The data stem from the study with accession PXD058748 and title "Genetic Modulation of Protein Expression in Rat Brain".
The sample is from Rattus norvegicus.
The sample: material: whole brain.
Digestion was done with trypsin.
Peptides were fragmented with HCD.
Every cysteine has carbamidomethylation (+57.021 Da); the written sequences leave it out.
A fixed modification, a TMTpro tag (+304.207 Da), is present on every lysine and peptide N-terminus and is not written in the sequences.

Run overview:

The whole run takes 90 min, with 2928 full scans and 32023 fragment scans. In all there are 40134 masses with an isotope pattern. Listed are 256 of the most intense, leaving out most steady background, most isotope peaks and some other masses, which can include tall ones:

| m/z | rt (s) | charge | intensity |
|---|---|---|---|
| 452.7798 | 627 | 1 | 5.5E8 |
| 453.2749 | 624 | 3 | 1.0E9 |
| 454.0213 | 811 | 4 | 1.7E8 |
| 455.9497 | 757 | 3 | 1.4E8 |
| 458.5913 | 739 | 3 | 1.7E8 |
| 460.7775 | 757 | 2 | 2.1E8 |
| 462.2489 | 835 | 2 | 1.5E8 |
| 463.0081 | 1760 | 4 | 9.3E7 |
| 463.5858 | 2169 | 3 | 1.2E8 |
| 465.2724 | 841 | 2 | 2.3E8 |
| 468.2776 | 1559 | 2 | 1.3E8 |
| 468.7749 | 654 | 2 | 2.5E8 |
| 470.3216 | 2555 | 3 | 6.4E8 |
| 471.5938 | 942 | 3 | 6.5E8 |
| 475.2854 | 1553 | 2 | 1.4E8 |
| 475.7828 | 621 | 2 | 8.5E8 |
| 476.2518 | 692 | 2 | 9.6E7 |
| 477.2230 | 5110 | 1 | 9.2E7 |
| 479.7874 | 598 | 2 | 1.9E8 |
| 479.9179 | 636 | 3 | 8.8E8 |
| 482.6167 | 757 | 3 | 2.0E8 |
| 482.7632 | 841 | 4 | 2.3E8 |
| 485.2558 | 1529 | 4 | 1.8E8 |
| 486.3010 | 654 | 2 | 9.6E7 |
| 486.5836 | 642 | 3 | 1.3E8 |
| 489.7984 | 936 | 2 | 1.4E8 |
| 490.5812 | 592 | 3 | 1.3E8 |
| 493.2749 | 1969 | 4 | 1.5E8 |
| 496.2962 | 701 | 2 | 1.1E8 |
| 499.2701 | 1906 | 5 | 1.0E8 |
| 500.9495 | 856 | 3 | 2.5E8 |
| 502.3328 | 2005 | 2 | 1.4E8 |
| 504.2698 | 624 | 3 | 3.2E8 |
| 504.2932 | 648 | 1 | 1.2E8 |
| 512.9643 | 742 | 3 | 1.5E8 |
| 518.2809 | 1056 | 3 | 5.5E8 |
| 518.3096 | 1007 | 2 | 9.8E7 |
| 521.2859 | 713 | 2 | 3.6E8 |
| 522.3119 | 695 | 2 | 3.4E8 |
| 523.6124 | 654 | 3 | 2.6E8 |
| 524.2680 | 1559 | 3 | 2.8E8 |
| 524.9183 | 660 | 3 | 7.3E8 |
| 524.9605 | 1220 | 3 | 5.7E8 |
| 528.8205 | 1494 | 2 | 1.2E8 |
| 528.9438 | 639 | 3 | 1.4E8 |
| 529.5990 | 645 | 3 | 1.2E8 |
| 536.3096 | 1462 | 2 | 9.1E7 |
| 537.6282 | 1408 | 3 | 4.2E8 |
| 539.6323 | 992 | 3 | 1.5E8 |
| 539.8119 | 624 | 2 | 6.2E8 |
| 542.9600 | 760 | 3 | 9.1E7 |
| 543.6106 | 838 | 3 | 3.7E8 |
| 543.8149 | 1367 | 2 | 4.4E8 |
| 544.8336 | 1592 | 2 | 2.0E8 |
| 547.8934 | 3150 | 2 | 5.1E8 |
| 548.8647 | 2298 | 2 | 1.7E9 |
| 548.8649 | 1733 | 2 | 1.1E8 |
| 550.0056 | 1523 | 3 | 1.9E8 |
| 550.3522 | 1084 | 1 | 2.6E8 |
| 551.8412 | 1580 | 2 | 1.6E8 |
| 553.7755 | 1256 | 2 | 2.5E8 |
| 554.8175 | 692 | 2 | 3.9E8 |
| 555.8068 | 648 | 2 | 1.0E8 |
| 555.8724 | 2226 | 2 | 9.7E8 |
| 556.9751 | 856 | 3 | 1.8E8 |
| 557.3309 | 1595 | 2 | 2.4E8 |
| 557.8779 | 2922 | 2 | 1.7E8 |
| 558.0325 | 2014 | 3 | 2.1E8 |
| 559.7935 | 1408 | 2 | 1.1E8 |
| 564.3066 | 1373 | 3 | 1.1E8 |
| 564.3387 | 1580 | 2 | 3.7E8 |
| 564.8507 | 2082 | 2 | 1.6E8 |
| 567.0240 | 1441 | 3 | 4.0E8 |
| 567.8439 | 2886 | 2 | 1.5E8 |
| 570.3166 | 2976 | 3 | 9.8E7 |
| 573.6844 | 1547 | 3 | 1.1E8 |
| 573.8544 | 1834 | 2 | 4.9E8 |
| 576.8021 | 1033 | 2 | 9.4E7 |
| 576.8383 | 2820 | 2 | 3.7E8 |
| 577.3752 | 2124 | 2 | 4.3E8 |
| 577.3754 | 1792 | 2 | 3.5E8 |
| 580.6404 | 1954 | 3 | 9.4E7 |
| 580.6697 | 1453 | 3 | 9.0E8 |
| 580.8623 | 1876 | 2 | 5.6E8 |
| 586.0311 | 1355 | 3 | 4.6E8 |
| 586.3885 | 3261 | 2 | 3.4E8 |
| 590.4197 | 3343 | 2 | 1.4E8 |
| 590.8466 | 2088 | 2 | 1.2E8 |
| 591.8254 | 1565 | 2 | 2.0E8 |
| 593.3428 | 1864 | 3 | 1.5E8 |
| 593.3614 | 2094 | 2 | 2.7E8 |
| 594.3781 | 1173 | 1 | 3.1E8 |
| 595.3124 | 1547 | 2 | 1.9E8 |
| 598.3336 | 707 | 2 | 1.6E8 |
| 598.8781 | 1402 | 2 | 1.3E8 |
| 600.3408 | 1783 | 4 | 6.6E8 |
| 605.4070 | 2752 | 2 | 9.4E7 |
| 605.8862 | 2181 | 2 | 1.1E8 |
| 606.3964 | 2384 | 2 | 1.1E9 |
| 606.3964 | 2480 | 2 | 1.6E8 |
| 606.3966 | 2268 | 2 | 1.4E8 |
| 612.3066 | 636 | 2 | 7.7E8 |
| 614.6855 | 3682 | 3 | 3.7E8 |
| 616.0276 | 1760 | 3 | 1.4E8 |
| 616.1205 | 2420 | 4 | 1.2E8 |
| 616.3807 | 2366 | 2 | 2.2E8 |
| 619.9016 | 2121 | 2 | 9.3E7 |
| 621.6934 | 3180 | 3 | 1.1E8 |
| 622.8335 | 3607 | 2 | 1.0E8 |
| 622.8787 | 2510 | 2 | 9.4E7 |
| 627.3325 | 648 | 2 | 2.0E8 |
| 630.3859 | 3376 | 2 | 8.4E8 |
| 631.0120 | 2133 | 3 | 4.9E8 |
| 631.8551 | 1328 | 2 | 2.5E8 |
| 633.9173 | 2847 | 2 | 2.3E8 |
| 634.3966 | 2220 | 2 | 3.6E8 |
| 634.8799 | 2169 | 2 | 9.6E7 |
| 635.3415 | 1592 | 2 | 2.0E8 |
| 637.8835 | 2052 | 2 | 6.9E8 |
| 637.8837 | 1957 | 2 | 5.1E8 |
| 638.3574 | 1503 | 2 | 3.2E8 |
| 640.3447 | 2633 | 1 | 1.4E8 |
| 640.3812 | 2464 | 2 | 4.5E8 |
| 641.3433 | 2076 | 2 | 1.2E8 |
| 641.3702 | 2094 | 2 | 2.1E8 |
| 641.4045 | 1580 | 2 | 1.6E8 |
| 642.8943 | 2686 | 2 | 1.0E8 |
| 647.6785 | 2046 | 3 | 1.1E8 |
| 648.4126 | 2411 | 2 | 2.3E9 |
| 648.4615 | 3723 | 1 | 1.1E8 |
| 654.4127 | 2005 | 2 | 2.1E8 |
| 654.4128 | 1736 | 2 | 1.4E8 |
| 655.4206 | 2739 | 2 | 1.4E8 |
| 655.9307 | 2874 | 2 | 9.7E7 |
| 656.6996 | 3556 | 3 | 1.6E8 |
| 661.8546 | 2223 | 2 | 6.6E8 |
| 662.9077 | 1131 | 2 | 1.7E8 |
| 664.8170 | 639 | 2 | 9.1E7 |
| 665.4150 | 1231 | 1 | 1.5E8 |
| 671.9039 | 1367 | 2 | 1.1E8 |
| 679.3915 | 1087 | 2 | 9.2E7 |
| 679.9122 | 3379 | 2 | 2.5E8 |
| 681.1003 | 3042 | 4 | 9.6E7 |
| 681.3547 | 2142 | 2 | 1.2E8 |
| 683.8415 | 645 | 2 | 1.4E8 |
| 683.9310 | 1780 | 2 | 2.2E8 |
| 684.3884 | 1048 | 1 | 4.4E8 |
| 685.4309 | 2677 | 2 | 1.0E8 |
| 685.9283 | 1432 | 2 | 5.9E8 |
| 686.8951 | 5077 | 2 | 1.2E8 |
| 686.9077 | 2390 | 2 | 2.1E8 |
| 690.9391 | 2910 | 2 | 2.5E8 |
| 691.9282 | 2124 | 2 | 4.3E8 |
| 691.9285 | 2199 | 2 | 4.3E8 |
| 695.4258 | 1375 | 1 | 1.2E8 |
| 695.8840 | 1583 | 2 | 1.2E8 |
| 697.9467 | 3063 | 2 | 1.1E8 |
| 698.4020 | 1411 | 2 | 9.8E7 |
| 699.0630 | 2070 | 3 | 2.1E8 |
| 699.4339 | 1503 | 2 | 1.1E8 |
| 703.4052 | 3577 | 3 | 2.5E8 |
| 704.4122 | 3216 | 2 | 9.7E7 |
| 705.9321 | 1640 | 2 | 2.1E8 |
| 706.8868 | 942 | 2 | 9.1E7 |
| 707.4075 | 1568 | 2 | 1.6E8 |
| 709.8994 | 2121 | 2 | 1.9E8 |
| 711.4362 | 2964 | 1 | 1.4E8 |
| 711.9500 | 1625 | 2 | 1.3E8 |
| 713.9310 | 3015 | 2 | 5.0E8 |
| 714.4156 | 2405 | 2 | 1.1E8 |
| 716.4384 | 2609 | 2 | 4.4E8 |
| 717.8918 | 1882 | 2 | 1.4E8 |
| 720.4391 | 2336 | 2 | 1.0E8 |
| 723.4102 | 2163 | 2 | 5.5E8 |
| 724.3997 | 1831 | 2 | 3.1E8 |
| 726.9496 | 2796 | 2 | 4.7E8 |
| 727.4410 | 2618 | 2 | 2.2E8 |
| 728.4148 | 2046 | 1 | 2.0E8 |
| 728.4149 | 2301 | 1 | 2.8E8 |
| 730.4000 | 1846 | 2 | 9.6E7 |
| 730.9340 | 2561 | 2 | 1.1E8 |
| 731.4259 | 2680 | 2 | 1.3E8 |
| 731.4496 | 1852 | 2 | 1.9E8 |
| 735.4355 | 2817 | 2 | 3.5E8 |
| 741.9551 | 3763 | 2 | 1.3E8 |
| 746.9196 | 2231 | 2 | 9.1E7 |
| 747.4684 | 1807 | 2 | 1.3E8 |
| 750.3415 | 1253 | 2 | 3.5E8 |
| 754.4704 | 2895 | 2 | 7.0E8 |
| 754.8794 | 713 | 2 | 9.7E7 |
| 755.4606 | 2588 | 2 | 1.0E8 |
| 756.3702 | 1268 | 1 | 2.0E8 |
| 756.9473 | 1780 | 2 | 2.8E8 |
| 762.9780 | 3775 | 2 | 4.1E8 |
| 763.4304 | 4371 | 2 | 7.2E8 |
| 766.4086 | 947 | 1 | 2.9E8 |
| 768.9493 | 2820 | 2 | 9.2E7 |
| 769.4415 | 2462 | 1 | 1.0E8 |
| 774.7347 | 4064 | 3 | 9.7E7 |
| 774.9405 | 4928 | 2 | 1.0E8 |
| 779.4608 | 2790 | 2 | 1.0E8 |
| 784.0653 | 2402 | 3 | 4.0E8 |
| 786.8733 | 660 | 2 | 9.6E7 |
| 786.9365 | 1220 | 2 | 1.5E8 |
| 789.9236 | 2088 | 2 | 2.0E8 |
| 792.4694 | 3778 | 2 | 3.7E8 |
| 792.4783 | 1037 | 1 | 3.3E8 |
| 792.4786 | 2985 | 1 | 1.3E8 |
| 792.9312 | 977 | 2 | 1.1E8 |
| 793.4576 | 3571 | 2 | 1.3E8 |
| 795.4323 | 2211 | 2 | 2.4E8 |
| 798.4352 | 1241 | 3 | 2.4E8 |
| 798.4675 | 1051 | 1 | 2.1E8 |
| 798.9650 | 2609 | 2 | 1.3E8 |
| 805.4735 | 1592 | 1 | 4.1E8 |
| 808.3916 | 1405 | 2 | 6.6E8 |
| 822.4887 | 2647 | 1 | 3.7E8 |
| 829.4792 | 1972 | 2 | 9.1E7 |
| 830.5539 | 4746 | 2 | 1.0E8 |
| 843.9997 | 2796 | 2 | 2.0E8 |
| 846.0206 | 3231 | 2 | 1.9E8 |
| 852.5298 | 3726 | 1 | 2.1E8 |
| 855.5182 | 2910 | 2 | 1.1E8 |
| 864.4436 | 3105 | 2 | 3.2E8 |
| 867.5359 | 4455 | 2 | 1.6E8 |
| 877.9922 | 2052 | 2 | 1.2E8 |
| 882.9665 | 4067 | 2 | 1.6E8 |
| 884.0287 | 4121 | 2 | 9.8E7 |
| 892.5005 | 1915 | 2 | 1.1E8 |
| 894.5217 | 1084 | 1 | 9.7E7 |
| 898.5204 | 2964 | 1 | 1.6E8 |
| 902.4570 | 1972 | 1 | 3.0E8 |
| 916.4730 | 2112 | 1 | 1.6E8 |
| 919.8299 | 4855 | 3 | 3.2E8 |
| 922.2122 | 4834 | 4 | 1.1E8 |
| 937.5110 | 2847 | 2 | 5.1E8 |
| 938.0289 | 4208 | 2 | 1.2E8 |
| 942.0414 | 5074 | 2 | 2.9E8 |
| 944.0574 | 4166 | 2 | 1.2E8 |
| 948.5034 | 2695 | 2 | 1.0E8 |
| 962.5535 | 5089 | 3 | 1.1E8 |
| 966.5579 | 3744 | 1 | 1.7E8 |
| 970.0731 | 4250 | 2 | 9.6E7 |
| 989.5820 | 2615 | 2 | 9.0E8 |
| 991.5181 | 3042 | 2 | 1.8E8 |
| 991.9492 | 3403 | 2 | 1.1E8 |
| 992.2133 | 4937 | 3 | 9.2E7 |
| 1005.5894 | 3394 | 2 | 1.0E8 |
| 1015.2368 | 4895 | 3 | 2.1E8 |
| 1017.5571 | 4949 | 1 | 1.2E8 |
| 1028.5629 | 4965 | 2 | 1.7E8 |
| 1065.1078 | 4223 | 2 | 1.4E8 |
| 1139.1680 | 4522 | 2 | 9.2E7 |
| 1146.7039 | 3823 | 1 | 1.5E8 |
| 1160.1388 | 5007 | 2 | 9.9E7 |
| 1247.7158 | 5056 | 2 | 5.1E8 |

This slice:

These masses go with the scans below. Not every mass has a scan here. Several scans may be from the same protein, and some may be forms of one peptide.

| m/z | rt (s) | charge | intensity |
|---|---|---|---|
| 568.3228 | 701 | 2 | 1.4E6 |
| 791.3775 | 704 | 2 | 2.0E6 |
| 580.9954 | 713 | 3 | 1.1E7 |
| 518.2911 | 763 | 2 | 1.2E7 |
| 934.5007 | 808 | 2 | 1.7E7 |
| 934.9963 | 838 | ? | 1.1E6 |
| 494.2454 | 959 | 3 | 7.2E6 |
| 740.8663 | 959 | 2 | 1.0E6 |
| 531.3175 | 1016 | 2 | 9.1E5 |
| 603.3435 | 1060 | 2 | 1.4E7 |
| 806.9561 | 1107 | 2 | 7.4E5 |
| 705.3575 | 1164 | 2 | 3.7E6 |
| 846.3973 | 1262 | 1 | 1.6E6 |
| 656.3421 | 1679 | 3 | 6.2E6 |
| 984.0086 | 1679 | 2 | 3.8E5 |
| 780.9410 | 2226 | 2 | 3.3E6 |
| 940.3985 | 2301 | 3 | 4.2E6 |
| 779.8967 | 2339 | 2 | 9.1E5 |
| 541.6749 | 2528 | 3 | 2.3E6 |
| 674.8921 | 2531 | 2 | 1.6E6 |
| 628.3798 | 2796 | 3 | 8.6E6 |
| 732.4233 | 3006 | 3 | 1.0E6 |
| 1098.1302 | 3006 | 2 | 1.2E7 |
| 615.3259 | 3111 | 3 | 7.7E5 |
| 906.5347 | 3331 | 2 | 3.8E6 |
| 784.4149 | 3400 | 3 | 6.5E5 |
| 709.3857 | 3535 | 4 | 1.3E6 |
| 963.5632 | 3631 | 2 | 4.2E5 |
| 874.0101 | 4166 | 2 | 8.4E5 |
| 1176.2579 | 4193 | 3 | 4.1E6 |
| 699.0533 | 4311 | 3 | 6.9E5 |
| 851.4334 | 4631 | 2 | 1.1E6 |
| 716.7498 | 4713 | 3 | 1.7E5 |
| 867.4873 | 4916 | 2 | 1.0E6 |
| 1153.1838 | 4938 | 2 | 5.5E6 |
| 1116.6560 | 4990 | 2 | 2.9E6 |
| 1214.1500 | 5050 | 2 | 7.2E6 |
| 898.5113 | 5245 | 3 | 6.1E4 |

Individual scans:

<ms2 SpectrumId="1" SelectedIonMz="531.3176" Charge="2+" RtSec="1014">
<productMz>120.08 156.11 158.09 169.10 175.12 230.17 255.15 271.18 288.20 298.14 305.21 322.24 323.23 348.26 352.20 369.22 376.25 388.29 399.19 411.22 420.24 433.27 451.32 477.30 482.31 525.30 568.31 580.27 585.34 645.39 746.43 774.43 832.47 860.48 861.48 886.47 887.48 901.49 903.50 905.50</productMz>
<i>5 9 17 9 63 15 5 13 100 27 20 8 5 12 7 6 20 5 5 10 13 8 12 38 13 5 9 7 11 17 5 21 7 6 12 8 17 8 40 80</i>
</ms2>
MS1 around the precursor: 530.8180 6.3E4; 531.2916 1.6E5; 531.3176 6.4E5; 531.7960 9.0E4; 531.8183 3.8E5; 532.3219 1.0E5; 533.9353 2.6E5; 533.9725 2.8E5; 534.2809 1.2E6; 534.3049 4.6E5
Fragment assignments: y1-17 (158.09); int PA (169.10); y1 (175.12); y2-17 (271.18); y2 (288.20); int PAE (298.14); intact tag (305.21); a1 (348.26); b1 (376.25); int TPAE (399.19); int PAEL (411.22); b2 (477.30); y5-17 (568.31); y5 (585.34); b4 (645.39); a5 (746.43); b5 (774.43)
First choice: ATPAELR - 95%

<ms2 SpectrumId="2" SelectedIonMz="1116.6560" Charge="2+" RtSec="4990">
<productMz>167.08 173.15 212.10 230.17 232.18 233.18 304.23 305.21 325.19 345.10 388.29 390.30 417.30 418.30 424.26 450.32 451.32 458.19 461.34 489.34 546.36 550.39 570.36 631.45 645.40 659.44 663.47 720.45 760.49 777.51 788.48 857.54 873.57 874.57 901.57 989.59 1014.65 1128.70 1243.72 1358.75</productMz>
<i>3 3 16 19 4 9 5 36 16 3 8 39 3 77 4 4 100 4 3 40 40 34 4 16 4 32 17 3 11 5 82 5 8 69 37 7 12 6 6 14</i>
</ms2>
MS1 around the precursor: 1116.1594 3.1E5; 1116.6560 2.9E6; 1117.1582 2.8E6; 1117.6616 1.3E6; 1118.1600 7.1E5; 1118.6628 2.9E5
Fragment assignments: int PN (212.10); intact tag (305.21); int PNL (325.19); int NDD (345.10); a1 (390.30); b1 (418.30); int PNLV (424.26); y1 (451.32); int LNDD (458.19); a2 (461.34); b2 (489.34); b3 (546.36); y2 (550.39); a4 (631.45); b4 (659.44); y3 (663.47); y4-17 (760.49); y4 (777.51); b5 (788.48); y5-17 (857.54); a6 (873.57); y5 (874.57); b6 (901.57); y6 (989.59); b7 (1014.65); b8 (1128.70); b9 (1243.72); b10 (1358.75)
First choice: LAGLEILNDDPNLVK - 99%

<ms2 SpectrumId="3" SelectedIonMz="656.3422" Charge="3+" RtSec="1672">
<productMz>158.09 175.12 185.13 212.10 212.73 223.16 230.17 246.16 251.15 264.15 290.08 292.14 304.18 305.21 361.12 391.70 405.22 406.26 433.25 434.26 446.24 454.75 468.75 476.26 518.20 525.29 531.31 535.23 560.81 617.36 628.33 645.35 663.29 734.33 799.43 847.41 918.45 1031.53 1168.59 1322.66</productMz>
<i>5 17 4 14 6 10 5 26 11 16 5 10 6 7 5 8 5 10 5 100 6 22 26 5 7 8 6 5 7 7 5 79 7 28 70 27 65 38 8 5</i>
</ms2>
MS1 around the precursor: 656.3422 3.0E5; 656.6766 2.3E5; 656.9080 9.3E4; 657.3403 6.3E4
Fragment assignments: y1-17 (158.09); y1 (175.12); int LA (185.13); int PN (212.10); int HL-28 (223.16); y2 (246.16); int HL (251.15); int CE (290.08); int PGH (292.14); intact tag (305.21); int CEA (361.12); int PGHL (405.22); a1 (406.26); b1 (434.26); b6^2 (468.75); int PGHLA (476.26); y4-17 (518.20); b7^2 (525.29); b2 (531.31); y4 (535.23); b8^2 (560.81); b3-17 (628.33); b3 (645.35); y5 (663.29); y6 (734.33); b5 (799.43); y7 (847.41); y8 (918.45); y9 (1031.53); y10 (1168.59); y12 (1322.66)
First choice: EPNPGHLAIAQCEAR - 99%

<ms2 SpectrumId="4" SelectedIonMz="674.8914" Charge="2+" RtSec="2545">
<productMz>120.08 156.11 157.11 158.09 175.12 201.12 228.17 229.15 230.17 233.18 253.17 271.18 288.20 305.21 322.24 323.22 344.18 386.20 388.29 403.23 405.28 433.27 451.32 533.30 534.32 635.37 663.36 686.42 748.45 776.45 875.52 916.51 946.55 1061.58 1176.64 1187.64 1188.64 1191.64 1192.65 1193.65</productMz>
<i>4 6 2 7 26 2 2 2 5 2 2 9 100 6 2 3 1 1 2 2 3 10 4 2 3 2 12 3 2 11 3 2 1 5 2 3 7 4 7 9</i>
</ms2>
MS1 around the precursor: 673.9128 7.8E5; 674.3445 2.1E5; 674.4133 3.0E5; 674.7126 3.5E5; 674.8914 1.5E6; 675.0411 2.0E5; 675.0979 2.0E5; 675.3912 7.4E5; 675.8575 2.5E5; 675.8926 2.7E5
Fragment assignments: y1-18 (157.11); y1-17 (158.09); y1 (175.12); y2-17 (271.18); y2 (288.20); intact tag (305.21); int TEL (344.18); y3-17 (386.20); y3 (403.23); a1 (405.28); b1 (433.27); b2 (534.32); a3 (635.37); b3 (663.36); y6 (686.42); a4 (748.45); b4 (776.45); b5 (875.52); y8 (916.51); b6 (946.55); b7 (1061.58)
First choice: QTELVADLR - 99%

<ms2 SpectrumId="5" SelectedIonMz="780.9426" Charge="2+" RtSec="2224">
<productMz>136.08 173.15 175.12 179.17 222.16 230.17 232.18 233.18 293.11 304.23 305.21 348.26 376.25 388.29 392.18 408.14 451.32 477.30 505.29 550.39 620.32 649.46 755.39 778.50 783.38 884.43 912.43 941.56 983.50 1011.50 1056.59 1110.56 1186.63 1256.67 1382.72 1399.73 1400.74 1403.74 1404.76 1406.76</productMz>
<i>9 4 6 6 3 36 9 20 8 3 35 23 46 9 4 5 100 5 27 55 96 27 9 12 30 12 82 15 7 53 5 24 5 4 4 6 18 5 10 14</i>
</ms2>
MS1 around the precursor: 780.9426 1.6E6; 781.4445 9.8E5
Fragment assignments: imm. Y (136.08); int YE (293.11); intact tag (305.21); a1 (348.26); b1 (376.25); int YEV (392.18); int EDY (408.14); y1 (451.32); a2 (477.30); b2 (505.29); y2 (550.39); b3 (620.32); y3 (649.46); a4 (755.39); y4 (778.50); b4 (783.38); a5 (884.43); b5 (912.43); y5 (941.56); a6 (983.50); b6 (1011.50); y6 (1056.59); b7 (1110.56)
First choice: AEDYEVVK - 99%

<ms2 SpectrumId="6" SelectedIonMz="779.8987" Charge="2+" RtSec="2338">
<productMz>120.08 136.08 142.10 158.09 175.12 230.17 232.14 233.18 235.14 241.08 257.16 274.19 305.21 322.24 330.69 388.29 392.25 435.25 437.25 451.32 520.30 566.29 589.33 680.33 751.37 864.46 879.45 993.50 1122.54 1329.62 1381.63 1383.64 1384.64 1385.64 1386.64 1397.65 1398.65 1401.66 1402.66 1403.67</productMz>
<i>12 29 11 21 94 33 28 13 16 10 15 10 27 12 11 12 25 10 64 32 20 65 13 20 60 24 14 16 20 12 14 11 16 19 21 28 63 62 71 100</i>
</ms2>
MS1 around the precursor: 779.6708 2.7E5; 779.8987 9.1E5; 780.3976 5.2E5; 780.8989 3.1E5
Fragment assignments: imm. Y (136.08); y1-17 (158.09); y1 (175.12); y2-17 (257.16); y2 (274.19); intact tag (305.21); b1 (392.25); y3 (437.25); b2 (520.30); y4 (566.29); b3 (680.33); b4 (751.37); b5 (864.46); y7 (879.45); b6 (993.50); b7 (1122.54)
First choice: SQCALEEYVR - 99%

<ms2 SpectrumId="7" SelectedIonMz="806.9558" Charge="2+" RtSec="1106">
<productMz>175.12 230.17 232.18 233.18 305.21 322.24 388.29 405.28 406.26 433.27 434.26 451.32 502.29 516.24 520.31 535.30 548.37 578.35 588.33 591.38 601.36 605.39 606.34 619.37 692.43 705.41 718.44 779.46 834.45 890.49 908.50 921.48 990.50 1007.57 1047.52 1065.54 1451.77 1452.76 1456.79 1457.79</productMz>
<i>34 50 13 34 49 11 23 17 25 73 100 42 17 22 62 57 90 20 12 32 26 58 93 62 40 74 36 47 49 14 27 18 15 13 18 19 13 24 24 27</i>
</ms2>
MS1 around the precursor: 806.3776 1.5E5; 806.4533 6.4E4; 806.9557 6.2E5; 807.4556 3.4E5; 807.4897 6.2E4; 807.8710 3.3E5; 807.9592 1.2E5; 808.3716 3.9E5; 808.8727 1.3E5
Fragment assignments: intact tag (305.21); a1 (406.26); b1 (434.26); y1 (451.32); b2 (535.30); y2 (548.37); a3 (578.35); b3-18 (588.33); y3 (605.39); b3 (606.34); y4 (692.43); b4 (705.41); y5 (779.46); b5 (834.45); y6-18 (890.49); y6 (908.50); b6 (921.48); b7-18 (990.50); y7 (1007.57); b8-18 (1047.52); b8 (1065.54)
First choice: ETAVESSGPK - 99%

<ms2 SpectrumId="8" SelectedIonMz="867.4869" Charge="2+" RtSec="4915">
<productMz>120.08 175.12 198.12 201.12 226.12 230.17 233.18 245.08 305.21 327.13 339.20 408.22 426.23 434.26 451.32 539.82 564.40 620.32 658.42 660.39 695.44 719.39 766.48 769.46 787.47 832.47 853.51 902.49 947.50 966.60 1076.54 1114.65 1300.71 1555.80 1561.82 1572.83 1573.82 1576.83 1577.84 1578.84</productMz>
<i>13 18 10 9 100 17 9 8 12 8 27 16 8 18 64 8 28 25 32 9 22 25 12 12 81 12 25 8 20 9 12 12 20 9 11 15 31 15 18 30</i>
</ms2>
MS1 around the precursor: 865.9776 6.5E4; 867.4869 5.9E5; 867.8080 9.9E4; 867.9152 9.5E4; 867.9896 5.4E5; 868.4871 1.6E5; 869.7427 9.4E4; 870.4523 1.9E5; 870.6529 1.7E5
Fragment assignments: y1 (175.12); intact tag (305.21); b1 (434.26); b3 (620.32); y6 (658.42); b4 (719.39); y7-18 (769.46); y7 (787.47); b5 (832.47); y8 (902.49); b6 (947.50); b7 (1076.54); y10 (1114.65); y12 (1300.71)
First choice: EGEVLDELSLLGR - 99%

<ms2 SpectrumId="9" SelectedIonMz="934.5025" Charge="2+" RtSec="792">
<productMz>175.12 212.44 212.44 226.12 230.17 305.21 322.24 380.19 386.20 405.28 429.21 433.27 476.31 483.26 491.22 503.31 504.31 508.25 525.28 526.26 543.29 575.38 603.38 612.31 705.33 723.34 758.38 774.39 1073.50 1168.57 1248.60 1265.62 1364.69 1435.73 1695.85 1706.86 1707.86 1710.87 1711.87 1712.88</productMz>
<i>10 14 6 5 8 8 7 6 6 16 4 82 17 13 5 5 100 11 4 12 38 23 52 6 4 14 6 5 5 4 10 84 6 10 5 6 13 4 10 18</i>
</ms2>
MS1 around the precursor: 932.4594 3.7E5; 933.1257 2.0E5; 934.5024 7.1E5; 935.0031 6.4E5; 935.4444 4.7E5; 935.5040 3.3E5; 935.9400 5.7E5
Fragment assignments: y1 (175.12); int PQ (226.12); intact tag (305.21); int PGPQ (380.19); a1 (405.28); y4-17 (429.21); b1 (433.27); a2 (476.31); b2 (504.31); int PGPQQ (508.25); y5-18 (525.28); y5-17 (526.26); y5 (543.29); a3 (575.38); b3 (603.38); y7 (758.38); y11 (1168.57); y12-17 (1248.60); y12 (1265.62); y13 (1364.69); y14 (1435.73)
First choice: QAVPGPQQSQPPSSR - 99%

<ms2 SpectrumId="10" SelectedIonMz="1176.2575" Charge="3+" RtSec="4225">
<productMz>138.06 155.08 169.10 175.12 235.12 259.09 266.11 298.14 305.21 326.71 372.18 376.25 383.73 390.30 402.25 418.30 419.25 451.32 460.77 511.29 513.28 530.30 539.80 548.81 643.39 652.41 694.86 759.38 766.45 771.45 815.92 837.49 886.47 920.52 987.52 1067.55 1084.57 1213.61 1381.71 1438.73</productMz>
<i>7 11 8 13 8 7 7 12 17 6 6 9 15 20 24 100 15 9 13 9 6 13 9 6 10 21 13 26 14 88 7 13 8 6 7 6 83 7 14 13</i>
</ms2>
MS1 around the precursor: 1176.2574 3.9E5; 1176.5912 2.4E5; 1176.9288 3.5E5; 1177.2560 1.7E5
Fragment assignments: int GP (155.08); int PA (169.10); y1 (175.12); int PH (235.12); int EE (259.09); int PAE (298.14); intact tag (305.21); b3^2 (326.71); int EEL (372.18); b4^2 (383.73); a1 (390.30); y4 (402.25); b1 (418.30); b5^2 (419.25); b6-18^2 (460.77); b7-18^2 (511.29); y5-17 (513.28); y5 (530.30); b8-18^2 (539.80); b8^2 (548.81); y6 (643.39); b3 (652.41); b10^2 (694.86); b11^2 (759.38); b4 (766.45); y8 (771.45); b12^2 (815.92); b5 (837.49); y9 (886.47); b6-18 (920.52); y10 (987.52); y11-17 (1067.55); y11 (1084.57); y12 (1213.61); y14 (1381.71); y15 (1438.73)
First choice: LPHNATTGYEELLSEEGPAEPTDGALQGGLR - 99%

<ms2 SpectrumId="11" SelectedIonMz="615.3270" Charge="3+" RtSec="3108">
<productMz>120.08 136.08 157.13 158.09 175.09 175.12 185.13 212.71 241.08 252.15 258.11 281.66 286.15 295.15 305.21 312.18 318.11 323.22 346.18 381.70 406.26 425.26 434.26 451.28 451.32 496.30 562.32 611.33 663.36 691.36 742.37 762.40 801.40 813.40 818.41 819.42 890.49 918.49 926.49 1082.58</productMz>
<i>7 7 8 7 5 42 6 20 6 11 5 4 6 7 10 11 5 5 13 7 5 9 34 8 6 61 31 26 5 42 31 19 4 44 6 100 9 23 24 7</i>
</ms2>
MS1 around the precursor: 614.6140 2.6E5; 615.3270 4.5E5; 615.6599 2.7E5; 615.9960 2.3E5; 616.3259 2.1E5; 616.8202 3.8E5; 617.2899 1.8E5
Fragment assignments: int LA-28 (157.13); y1-17 (158.09); y1 (175.12); int LA (185.13); int QE (258.11); y2-17 (295.15); intact tag (305.21); y2 (312.18); int AMD (318.11); a1 (406.26); y3 (425.26); b1 (434.26); y4 (496.30); b2 (562.32); y5 (611.33); a3 (663.36); b3 (691.36); y6 (742.37); b4 (762.40); b5-18 (801.40); y7 (813.40); b5 (819.42); a6 (890.49); b6 (918.49); y8 (926.49); y10 (1082.58)
First choice: EQEAGVLAMDALHR - 99%

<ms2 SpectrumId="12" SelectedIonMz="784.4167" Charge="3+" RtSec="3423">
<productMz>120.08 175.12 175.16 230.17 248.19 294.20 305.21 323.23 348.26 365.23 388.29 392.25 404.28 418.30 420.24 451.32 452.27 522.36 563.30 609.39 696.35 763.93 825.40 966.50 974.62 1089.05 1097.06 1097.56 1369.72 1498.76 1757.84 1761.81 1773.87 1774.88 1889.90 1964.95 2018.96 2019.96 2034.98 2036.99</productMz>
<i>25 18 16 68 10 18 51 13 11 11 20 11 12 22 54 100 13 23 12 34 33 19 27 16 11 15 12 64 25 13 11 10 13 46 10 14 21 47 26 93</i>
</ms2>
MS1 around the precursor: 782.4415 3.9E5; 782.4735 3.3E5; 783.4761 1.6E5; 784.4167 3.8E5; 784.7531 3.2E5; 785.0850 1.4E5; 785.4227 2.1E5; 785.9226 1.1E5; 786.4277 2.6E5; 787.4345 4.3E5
Fragment assignments: imm. F (120.08); intact tag (305.21); a1 (392.25); b1 (420.24); y1 (451.32); y2 (522.36); y3 (609.39); b3 (696.35); y11^2 (763.93); b4 (825.40); y14^2 (966.50)
First choice: DFEEMRQAGVFQSAK - 90%

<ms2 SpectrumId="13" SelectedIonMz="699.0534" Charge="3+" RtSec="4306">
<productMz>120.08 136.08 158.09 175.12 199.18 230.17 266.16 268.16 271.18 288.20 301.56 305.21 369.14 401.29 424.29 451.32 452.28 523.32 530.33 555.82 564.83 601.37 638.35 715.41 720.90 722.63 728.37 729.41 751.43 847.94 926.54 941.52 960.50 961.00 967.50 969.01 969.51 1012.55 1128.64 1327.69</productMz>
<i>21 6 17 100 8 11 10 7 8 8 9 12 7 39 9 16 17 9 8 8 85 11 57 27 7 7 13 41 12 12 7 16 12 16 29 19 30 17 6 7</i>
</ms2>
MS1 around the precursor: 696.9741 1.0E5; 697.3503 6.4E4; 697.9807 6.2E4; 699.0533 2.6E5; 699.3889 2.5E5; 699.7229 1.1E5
Fragment assignments: imm. F (120.08); y1-17 (158.09); y1 (175.12); y2-17 (271.18); y2 (288.20); intact tag (305.21); y3 (401.29); a1 (424.29); b1 (452.28); b2 (523.32); y4 (530.33); y10-18^2 (555.82); y10^2 (564.83); y5 (601.37); b3 (638.35); y6 (715.41); y13-17^2 (720.90); y13^2 (729.41); b4 (751.43); b13^2 (847.94); y8-17 (941.52); b6 (967.50); y9-17 (1012.55); y10 (1128.64); y12-17 (1327.69)
First choice: FADLTDVASRNAELLR - 99%

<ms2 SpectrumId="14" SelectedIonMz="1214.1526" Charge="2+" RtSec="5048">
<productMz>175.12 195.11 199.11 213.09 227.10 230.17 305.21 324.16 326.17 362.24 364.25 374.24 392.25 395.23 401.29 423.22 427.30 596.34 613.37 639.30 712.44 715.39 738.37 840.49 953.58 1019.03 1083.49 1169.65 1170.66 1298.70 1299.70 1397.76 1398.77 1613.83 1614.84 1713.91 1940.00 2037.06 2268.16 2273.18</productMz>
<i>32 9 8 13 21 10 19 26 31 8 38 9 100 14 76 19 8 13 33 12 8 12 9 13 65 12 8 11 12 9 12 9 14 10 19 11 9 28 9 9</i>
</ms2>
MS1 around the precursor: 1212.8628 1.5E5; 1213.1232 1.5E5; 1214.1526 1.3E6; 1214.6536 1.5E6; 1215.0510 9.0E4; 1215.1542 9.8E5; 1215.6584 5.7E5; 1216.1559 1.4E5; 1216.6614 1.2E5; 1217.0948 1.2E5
Fragment assignments: y1 (175.12); int PP (195.11); int PE-28 (199.11); int PD (213.09); int PE (227.10); intact tag (305.21); int PPE (324.16); int PEV (326.17); a1 (364.25); b1 (392.25); y3 (401.29); int PPEV (423.22); y5-17 (596.34); y5 (613.37); int PPEVSE (639.30); y6 (712.44); b4 (715.39); y8 (840.49); y9 (953.58); y11 (1169.65); y11 M+1 (1170.66); y12 (1298.70); y12 M+1 (1299.70); y13 (1397.76); y13 M+1 (1398.77); y15 (1613.83)
First choice: SPPEVSEVETDLGAVPDLLR - 99%

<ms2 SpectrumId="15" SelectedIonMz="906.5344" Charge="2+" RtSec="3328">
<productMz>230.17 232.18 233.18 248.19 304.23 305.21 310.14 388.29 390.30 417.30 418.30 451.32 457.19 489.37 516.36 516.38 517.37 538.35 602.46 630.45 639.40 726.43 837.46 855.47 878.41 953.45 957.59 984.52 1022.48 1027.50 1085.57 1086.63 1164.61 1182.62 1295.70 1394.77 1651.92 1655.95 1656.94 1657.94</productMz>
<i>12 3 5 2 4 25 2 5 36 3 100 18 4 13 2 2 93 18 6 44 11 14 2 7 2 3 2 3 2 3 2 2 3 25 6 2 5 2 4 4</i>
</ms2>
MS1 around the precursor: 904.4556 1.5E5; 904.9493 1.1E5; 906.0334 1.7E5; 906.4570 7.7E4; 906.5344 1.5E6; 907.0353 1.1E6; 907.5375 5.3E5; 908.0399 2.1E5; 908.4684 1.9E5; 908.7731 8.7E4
Fragment assignments: intact tag (305.21); a1 (390.30); b1 (418.30); y1 (451.32); int PTEE (457.19); a2 (489.37); b2 (517.37); y2 (538.35); a3 (602.46); b3 (630.45); y3 (639.40); y4 (726.43); y5-18 (837.46); y5 (855.47); b6 (957.59); y6 (984.52); y7 (1085.57); b7 (1086.63); y8-18 (1164.61); y8 (1182.62); y9 (1295.70); y10 (1394.77)
First choice: LVLPTEESTSK - 99%

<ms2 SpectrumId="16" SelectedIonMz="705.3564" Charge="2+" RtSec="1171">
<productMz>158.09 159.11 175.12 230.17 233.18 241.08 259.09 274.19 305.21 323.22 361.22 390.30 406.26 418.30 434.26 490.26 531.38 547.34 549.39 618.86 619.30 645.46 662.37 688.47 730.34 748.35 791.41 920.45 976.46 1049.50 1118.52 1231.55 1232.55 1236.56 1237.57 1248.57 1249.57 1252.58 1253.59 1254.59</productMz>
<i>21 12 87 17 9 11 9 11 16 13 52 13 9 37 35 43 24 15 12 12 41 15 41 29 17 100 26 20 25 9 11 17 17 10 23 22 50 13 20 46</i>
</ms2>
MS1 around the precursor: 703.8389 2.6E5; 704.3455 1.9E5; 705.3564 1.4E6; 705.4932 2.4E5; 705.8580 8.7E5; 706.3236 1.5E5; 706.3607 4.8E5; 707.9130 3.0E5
Fragment assignments: y1-17 (158.09); y1 (175.12); int EE-18 (241.08); int EE (259.09); y2 (274.19); intact tag (305.21); y3 (361.22); a1 (406.26); b1 (434.26); y4 (490.26); b2 (547.34); y5 (619.30); b3 (662.37); y6-18 (730.34); y6 (748.35); b4 (791.41); b5 (920.45); y8 (976.46); b6 (1049.50); b7-18 (1118.52)
First choice: ELDEEESVR - 99%

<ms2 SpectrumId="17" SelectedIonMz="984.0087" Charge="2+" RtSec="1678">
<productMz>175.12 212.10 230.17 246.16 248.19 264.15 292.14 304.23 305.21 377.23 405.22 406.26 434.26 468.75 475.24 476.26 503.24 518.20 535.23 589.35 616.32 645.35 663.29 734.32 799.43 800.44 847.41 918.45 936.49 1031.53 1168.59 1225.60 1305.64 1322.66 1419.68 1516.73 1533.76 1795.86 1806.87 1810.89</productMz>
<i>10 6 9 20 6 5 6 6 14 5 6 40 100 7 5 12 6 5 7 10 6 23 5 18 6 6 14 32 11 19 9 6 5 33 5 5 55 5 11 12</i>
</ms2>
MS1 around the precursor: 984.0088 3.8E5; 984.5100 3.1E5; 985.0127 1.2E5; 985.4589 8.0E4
Same neutral mass as scan 3, at another charge and at about the same time. The peaks in common include that scan's y4, y5, y6, y7, y8, y9, y10 and y12.
Fragment assignments: y1 (175.12); int PN (212.10); y2 (246.16); int PGH (292.14); intact tag (305.21); int PGHL (405.22); a1 (406.26); b1 (434.26); int PGHLA (476.26); int PNPGH (503.24); y4-17 (518.20); y4 (535.23); int PGHLAI (589.35); int PNPGHL (616.32); b3 (645.35); y5 (663.29); y6 (734.32); b5 (799.43); y7 (847.41); y8 (918.45); b6 (936.49); y9 (1031.53); y10 (1168.59); y11 (1225.60); y12-17 (1305.64); y12 (1322.66); y13-17 (1419.68); y14-17 (1516.73); y14 (1533.76)
First choice: EPNPGHLAIAQCEAR - 99%

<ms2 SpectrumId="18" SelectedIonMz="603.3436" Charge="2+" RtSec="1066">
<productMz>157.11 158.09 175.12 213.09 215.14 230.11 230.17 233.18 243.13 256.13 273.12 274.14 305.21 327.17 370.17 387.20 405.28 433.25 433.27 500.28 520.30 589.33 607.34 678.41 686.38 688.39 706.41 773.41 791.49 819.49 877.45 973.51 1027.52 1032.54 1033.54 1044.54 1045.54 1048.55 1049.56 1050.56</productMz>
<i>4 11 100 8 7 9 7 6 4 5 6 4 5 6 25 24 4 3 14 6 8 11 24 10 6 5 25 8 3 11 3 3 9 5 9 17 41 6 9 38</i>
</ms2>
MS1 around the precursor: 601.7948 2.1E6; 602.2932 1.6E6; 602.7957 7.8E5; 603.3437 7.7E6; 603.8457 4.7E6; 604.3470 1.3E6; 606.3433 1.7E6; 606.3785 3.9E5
Fragment assignments: y1-18 (157.11); y1-17 (158.09); y1 (175.12); int PD (213.09); int SSV-18 (256.13); y2-17 (273.12); int SSV (274.14); intact tag (305.21); y3-17 (370.17); y3 (387.20); a1 (405.28); b1 (433.27); y4 (500.28); b2 (520.30); b3-18 (589.33); b3 (607.34); a4 (678.41); y6 (686.38); b4-18 (688.39); b4 (706.41); y7 (773.41); a5 (791.49); b5 (819.49)
First choice: QSSVIPDR - 99%

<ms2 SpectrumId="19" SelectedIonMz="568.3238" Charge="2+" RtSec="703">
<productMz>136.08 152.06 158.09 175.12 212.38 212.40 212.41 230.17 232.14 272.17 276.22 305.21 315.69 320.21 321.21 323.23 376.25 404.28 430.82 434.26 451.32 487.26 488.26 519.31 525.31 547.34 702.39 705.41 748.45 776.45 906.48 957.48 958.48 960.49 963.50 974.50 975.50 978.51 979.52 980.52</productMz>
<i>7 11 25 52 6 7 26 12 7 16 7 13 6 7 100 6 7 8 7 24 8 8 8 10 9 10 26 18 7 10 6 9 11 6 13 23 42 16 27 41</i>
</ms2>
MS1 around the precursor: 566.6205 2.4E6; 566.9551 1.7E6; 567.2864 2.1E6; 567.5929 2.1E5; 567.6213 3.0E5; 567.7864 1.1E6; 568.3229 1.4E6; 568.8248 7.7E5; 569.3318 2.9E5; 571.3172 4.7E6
Fragment assignments: y1-17 (158.09); y1 (175.12); y2 (232.14); intact tag (305.21); b1 (434.26); y5 (488.26); b2 (547.34); y7 (702.39); b4 (705.41); a5 (748.45); b5 (776.45)
First choice: ELTGAQGR - 98%

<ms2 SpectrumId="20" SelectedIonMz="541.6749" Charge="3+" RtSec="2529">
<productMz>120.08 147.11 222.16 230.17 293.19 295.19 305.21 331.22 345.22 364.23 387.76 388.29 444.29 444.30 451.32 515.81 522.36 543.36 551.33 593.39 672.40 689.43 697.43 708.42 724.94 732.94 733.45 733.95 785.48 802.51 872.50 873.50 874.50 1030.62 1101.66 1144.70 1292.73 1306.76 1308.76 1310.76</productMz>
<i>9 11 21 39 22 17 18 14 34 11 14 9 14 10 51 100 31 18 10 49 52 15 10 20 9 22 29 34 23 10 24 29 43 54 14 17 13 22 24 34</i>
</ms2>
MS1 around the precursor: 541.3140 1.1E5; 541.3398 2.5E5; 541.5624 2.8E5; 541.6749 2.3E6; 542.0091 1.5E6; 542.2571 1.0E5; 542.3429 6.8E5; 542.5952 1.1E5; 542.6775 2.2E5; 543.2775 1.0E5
Fragment assignments: intact tag (305.21); b3^2 (345.22); y1 (451.32); b6^2 (515.81); y2 (522.36); b2-17 (543.36); b7^2 (551.33); y3 (593.39); b3-17 (672.40); b3 (689.43); y4 (708.42); b4-17 (785.48); b4 (802.51); b6 (1030.62); b7 (1101.66)
First choice: RVELLDAAK - 99%

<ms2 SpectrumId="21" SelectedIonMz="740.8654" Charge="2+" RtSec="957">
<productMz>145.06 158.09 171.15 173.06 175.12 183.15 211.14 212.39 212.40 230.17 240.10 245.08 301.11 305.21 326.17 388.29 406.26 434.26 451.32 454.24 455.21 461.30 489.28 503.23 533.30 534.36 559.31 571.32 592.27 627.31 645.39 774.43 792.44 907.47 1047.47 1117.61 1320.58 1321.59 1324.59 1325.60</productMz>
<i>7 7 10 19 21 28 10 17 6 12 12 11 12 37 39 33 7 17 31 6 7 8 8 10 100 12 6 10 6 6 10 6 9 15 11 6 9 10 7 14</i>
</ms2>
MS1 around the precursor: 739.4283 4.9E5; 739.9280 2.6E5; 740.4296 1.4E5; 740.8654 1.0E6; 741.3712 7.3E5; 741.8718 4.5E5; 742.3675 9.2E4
Fragment assignments: y1-17 (158.09); y1 (175.12); intact tag (305.21); a1 (406.26); b1 (434.26); b6^2 (503.23); y5 (533.30); b2 (571.32); y9 (1047.47)
First choice: EHMMDGVTTR - 99%

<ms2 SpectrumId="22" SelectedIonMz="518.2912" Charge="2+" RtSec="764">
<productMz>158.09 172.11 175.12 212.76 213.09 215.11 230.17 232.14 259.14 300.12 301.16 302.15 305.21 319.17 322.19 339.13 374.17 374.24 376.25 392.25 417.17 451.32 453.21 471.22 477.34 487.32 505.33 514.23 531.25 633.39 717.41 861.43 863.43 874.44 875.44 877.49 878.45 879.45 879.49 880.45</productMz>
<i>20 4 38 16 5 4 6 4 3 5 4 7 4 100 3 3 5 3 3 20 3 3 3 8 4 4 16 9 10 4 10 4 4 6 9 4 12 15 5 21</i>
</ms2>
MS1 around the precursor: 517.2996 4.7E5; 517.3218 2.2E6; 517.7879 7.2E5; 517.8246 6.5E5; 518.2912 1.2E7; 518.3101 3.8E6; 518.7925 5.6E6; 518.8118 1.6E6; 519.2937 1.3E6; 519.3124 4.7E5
Fragment assignments: y1-17 (158.09); y1 (175.12); int PD (213.09); y2-17 (215.11); y2 (232.14); int PDS (300.12); y3-18 (301.16); y3-17 (302.15); intact tag (305.21); y3 (319.17); b1 (392.25); y4-17 (417.17); a2 (477.34); b2-18 (487.32); b2 (505.33); y5-17 (514.23); y5 (531.25); b4 (717.41)
First choice: SLPDSGR - 95%

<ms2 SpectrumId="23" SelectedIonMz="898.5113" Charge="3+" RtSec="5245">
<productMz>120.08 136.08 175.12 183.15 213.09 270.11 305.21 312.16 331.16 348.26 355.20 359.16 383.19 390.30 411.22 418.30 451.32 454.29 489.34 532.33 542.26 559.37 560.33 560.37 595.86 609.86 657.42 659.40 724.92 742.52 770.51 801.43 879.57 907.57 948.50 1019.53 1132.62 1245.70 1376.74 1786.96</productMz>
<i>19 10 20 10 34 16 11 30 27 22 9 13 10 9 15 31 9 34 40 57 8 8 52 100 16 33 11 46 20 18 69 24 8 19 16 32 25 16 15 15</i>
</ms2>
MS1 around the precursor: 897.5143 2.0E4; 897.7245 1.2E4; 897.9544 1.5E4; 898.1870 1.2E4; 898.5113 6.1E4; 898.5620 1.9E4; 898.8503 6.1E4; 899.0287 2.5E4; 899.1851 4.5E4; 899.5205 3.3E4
Fragment assignments: imm. F (120.08); y1 (175.12); int PD (213.09); int PGD (270.11); intact tag (305.21); int PDV (312.16); int PGDI (383.19); a1 (390.30); int PDVV (411.22); b1 (418.30); b6^2 (454.29); b2 (489.34); y4 (532.33); int PDVVM (542.26); b8^2 (560.33); b3 (560.37); b9^2 (609.86); b4 (657.42); b10^2 (659.40); b11^2 (724.92); a5 (742.52); b5 (770.51); y7 (801.43); a6 (879.57); b6 (907.57); y8 (948.50); y9 (1019.53); y10 (1132.62); y11 (1245.70); y12 (1376.74); y16 (1786.96)
First choice: LAAPIHPDVVMLIAFPGDILMR - 99%

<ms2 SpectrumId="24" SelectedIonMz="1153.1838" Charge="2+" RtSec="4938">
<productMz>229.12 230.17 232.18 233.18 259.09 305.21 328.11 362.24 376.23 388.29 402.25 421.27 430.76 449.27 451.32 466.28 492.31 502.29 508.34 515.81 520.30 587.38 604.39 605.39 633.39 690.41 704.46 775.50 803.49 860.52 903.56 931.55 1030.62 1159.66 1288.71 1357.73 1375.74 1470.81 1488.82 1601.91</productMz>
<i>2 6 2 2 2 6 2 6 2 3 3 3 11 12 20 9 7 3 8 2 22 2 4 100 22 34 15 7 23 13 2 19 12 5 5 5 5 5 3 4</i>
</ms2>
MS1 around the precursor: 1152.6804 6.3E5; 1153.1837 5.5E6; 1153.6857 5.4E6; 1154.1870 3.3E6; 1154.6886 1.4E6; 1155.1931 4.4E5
Fragment assignments: int VE (229.12); int EE (259.09); intact tag (305.21); b1 (362.24); a2 (421.27); b2 (449.27); y1 (451.32); a3 (492.31); b3-18 (502.29); y2 (508.34); b3 (520.30); y3-18 (587.38); y3 (605.39); b4 (633.39); b5 (690.41); y4 (704.46); a6 (775.50); b6 (803.49); b7 (860.52); a8 (903.56); b8 (931.55); b9 (1030.62); b10 (1159.66); b11 (1288.71); b12-18 (1357.73); b12 (1375.74); b13-18 (1470.81); b13 (1488.82); b14 (1601.91)
First choice: GSALGIGAVEESLIVPGK - 99%

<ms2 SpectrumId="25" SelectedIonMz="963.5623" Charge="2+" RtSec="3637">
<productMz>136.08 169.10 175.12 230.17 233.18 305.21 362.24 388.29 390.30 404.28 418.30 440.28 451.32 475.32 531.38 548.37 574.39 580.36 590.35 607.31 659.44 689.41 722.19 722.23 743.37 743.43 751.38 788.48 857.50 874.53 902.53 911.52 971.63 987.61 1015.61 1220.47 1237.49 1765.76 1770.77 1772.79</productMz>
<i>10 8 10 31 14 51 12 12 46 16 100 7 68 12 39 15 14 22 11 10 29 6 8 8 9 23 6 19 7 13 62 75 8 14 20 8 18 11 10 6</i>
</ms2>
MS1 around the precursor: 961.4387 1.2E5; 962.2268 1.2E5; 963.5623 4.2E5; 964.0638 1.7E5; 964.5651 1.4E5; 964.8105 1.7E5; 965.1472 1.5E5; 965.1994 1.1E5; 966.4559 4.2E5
Fragment assignments: imm. Y (136.08); int PA (169.10); intact tag (305.21); a1 (390.30); b1 (418.30); y1 (451.32); b2 (531.38); y2 (580.36); b3 (659.44); y3 (743.43); b4 (788.48); a5 (874.53); b5 (902.53); y5 (911.52); a6 (987.61); b6 (1015.61)
First choice: LLQENIPAYEK - 99%

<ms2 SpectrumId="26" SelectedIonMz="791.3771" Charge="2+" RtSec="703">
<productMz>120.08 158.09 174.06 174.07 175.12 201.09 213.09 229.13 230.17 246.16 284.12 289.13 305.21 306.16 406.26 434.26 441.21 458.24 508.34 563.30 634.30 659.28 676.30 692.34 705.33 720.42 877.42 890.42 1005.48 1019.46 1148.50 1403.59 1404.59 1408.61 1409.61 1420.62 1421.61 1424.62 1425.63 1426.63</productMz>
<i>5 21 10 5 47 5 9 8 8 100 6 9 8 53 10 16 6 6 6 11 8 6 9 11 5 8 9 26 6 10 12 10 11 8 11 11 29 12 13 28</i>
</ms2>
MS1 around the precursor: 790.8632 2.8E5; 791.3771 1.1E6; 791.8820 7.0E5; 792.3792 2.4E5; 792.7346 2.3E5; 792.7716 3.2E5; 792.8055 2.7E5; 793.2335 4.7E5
Fragment assignments: y1-17 (158.09); y1 (175.12); int AE (201.09); y2-17 (289.13); intact tag (305.21); y2 (306.16); a1 (406.26); b1 (434.26); b2 (563.30); y6 (634.30); b3 (692.34); y7 (705.33); b5 (877.42); y9 (890.42); b7 (1005.48); y10 (1019.46); y11 (1148.50)
First choice: EEEGQAGAAEMR - 99%

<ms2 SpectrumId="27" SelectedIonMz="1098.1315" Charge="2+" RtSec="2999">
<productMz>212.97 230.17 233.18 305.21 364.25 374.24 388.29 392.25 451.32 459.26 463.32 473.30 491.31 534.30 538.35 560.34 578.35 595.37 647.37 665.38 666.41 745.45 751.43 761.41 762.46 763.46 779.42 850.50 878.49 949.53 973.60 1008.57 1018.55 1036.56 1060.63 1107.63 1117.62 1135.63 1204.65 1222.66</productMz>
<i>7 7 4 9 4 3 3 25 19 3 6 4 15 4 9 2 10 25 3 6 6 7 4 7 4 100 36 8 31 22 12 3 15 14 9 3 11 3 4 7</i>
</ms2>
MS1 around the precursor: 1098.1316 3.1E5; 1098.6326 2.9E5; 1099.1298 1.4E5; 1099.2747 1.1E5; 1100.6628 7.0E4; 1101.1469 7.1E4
Fragment assignments: intact tag (305.21); a1 (364.25); b1 (392.25); y1 (451.32); a2 (463.32); b2-18 (473.30); b2 (491.31); y2 (538.35); b3-18 (560.34); b3 (578.35); y3 (595.37); b4-18 (647.37); b4 (665.38); y4 (666.41); y5-18 (745.45); a5 (751.43); b5-18 (761.41); y5 (763.46); b5 (779.42); a6 (850.50); b6 (878.49); b7 (949.53); y7 (973.60); a8 (1008.57); b8-18 (1018.55); b8 (1036.56); y8 (1060.63); a9 (1107.63); b9-18 (1117.62); b9 (1135.63); b10-18 (1204.65); b10 (1222.66)
First choice: SVSSNVASVSPIPAGSK - 99%

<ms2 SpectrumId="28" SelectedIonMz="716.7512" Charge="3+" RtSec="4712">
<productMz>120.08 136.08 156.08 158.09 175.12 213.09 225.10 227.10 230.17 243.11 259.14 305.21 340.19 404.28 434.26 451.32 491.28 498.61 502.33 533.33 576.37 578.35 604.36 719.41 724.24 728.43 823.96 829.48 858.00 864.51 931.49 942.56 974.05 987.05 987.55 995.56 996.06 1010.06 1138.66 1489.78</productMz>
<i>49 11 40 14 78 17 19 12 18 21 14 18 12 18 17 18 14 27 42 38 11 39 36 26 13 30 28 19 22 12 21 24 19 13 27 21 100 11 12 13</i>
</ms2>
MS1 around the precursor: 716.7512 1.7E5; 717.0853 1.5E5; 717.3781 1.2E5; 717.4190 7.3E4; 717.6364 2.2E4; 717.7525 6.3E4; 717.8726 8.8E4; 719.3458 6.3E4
Fragment assignments: imm. F (120.08); y1-17 (158.09); y1 (175.12); int PE (227.10); y2-17 (259.14); intact tag (305.21); int PEL (340.19); b1 (434.26); b2 (491.28); y4 (502.33); a3 (576.37); y10^2 (578.35); b3 (604.36); y6 (728.43); b12^2 (823.96); y7 (829.48); y15^2 (858.00); b5 (864.51); y8 (942.56); y10-17 (1138.66)
First choice: EGLLFEGRITPELLTR - 99%

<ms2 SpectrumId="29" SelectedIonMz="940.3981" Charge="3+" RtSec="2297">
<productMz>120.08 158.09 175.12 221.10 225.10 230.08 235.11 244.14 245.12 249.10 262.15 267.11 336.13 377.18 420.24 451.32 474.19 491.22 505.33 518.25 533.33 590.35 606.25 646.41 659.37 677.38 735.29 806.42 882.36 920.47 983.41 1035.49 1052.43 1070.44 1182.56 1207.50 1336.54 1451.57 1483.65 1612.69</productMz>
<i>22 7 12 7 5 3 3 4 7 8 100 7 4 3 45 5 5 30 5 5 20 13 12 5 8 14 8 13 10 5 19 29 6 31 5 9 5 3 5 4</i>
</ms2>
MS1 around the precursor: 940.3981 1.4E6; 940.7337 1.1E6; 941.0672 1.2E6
Fragment assignments: imm. F (120.08); y1-17 (158.09); y1 (175.12); int HS (225.10); int ND (230.08); y2-18 (244.14); y2-17 (245.12); int EH-18 (249.10); y2 (262.15); int EH (267.11); y3 (377.18); b1 (420.24); y4-17 (474.19); y4 (491.22); a2 (505.33); b2 (533.33); b3 (590.35); y5 (606.25); b4-18 (659.37); b4 (677.38); y6 (735.29); b5 (806.42); y7 (882.36); b6 (920.47); y8 (983.41); b7 (1035.49); y9-18 (1052.43); y9 (1070.44); b8 (1182.56); y10 (1207.50); y11 (1336.54); y12 (1451.57); b11 (1483.65); b12 (1612.69)
First choice: DIGSENDFADDEHSTFEDNDSR - 99%

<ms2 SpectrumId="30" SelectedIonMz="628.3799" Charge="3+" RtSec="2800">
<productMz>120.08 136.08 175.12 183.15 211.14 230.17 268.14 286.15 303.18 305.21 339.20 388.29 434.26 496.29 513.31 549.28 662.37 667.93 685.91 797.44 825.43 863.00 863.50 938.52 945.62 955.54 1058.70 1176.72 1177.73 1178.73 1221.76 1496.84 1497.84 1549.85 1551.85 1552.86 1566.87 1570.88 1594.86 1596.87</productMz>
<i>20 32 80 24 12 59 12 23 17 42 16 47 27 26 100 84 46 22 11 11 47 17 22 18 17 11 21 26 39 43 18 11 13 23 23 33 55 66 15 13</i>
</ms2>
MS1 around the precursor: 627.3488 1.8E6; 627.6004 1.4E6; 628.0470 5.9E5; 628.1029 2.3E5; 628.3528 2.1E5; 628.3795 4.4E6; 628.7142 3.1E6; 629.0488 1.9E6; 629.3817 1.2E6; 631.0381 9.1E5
Fragment assignments: imm. Y (136.08); y1 (175.12); int PI-28 (183.15); int PI (211.14); y2-17 (286.15); y2 (303.18); intact tag (305.21); int PIQ (339.20); b1 (434.26); y4-17 (496.29); y4 (513.31); b2 (549.28); b3 (662.37); y8^2 (667.93); b6^2 (685.91); a4 (797.44); b4 (825.43); b5 (938.52); y5 (945.62); y6 (1058.70); y7 (1221.76)
First choice: EDLYLKPIQR - 99%

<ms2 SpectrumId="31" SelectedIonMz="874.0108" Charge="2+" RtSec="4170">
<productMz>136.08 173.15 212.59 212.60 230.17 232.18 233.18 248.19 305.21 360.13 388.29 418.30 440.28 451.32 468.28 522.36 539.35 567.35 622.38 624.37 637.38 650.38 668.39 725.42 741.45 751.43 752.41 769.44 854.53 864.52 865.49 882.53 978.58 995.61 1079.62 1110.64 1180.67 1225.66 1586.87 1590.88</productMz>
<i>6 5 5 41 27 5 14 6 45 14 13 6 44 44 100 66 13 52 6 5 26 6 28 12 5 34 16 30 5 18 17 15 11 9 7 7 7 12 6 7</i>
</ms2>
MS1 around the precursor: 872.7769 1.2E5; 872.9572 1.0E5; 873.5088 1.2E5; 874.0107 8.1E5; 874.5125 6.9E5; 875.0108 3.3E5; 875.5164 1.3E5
Fragment assignments: imm. Y (136.08); intact tag (305.21); a1 (440.28); y1 (451.32); b1 (468.28); y2 (522.36); a2 (539.35); b2 (567.35); y3 (637.38); b3-18 (650.38); b3 (668.39); a4 (741.45); b4-18 (751.43); y4 (752.41); b4 (769.44); a5 (854.53); b5-18 (864.52); y5 (865.49); b5 (882.53); y6 (978.58); b6 (995.61); y7 (1079.62); b7 (1110.64); y8 (1180.67); b8 (1225.66)
First choice: YVTTILDDAK - 99%

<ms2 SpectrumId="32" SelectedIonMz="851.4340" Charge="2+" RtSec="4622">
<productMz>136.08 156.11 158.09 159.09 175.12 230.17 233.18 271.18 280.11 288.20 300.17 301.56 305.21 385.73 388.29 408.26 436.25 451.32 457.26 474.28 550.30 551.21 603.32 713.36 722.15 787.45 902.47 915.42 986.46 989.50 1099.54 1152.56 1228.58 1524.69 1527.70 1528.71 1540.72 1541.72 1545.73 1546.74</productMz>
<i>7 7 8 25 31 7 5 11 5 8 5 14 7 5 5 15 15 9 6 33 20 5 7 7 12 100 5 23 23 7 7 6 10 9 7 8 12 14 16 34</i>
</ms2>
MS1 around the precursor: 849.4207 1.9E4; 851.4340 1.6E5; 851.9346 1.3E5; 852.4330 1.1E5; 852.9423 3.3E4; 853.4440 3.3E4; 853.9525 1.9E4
Fragment assignments: imm. Y (136.08); y1-17 (158.09); imm. W (159.09); y1 (175.12); y2-17 (271.18); y2 (288.20); int WL (300.17); intact tag (305.21); a1 (408.26); b1 (436.25); y3-17 (457.26); y3 (474.28); b2 (550.30); y4 (603.32); b3 (713.36); y6 (787.45); y7 (902.47); b5 (915.42); b6 (986.46); y8 (989.50); b7 (1099.54); y9 (1152.56); b8 (1228.58)
First choice: MNYSDAIEWLR - 99%

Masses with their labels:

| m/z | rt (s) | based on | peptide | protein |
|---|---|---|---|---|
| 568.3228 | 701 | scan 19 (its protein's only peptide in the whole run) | ELTGAQGR | Echdc3 (rests on one peptide) |
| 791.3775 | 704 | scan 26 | EEEGQAGAAEMR | Cdk5rap3 |
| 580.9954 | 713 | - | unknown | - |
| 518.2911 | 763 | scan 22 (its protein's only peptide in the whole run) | SLPDSGR | Dlgap3 (rests on one peptide) |
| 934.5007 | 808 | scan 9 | QAVPGPQQSQPPSSR | Bsn |
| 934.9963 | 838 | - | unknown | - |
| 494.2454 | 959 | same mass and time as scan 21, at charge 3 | EHMMDGVTTR | Prkca |
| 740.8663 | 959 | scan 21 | EHMMDGVTTR | Prkca |
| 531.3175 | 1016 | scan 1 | ATPAELR | Bsn |
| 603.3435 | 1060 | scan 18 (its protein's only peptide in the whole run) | QSSVIPDR | Pnpo (rests on one peptide) |
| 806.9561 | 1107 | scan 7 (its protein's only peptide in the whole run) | ETAVESSGPK | Spta1 (rests on one peptide) |
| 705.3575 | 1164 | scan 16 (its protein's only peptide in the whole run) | ELDEEESVR | Kifbp (rests on one peptide) |
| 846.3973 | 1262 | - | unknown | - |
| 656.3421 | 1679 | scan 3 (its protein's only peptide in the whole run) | EPNPGHLAIAQCEAR | Sirt5 (rests on one peptide) |
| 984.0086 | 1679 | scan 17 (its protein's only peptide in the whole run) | EPNPGHLAIAQCEAR | Sirt5 (rests on one peptide) |
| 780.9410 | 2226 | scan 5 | AEDYEVVK | Rock1 |
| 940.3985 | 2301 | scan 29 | DIGSENDFADDEHSTFEDNDSR | Scn2a |
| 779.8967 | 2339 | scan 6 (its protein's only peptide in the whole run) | SQCALEEYVR | Nr2f2 (rests on one peptide) |
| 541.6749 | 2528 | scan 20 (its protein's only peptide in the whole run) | RVELLDAAK | Renbp (rests on one peptide) |
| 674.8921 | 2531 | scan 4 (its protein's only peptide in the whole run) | QTELVADLR | Sgsm3 (rests on one peptide) |
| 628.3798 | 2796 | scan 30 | EDLYLKPIQR | Eef2 |
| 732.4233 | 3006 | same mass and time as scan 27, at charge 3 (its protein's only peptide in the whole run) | SVSSNVASVSPIPAGSK | Dync1li1 (rests on one peptide) |
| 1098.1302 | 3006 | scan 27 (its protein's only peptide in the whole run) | SVSSNVASVSPIPAGSK | Dync1li1 (rests on one peptide) |
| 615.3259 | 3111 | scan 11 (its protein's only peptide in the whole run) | EQEAGVLAMDALHR | Btaf1 (rests on one peptide) |
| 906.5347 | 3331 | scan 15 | LVLPTEESTSK | Vwa8 |
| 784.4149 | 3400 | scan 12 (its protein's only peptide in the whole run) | DFEEMRQAGVFQSAK | Cox6c2 (rests on one peptide) |
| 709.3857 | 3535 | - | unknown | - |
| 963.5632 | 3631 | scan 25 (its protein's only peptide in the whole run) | LLQENIPAYEK | Pigg (rests on one peptide) |
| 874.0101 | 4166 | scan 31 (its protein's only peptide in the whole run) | YVTTILDDAK | Taf9b (or a close relative) (rests on one peptide) |
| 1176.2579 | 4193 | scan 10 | LPHNATTGYEELLSEEGPAEPTDGALQGGLR | Bsn |
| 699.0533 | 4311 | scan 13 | FADLTDVASRNAELLR | Gfap |
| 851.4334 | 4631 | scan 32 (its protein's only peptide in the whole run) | MNYSDAIEWLR | Nars1 (rests on one peptide) |
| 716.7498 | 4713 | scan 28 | EGLLFEGRITPELLTR | Hk1 |
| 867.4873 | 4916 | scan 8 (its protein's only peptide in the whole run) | EGEVLDELSLLGR | Pcnx1 (rests on one peptide) |
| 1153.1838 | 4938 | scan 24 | GSALGIGAVEESLIVPGK | Rap1gap |
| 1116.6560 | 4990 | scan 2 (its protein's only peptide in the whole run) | LAGLEILNDDPNLVK | Tdrd7 (rests on one peptide) |
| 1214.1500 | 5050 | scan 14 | SPPEVSEVETDLGAVPDLLR | Rab3gap2 |
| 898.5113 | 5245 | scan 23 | LAAPIHPDVVMLIAFPGDILMR | Slc1a2 |

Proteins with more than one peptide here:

- Scans 1, 9 and 10: 3 peptides of Protein bassoon (Bsn, O88778). These scans cover residues 893-923, 1837-1843 and 3746-3760 of its 3938 residues.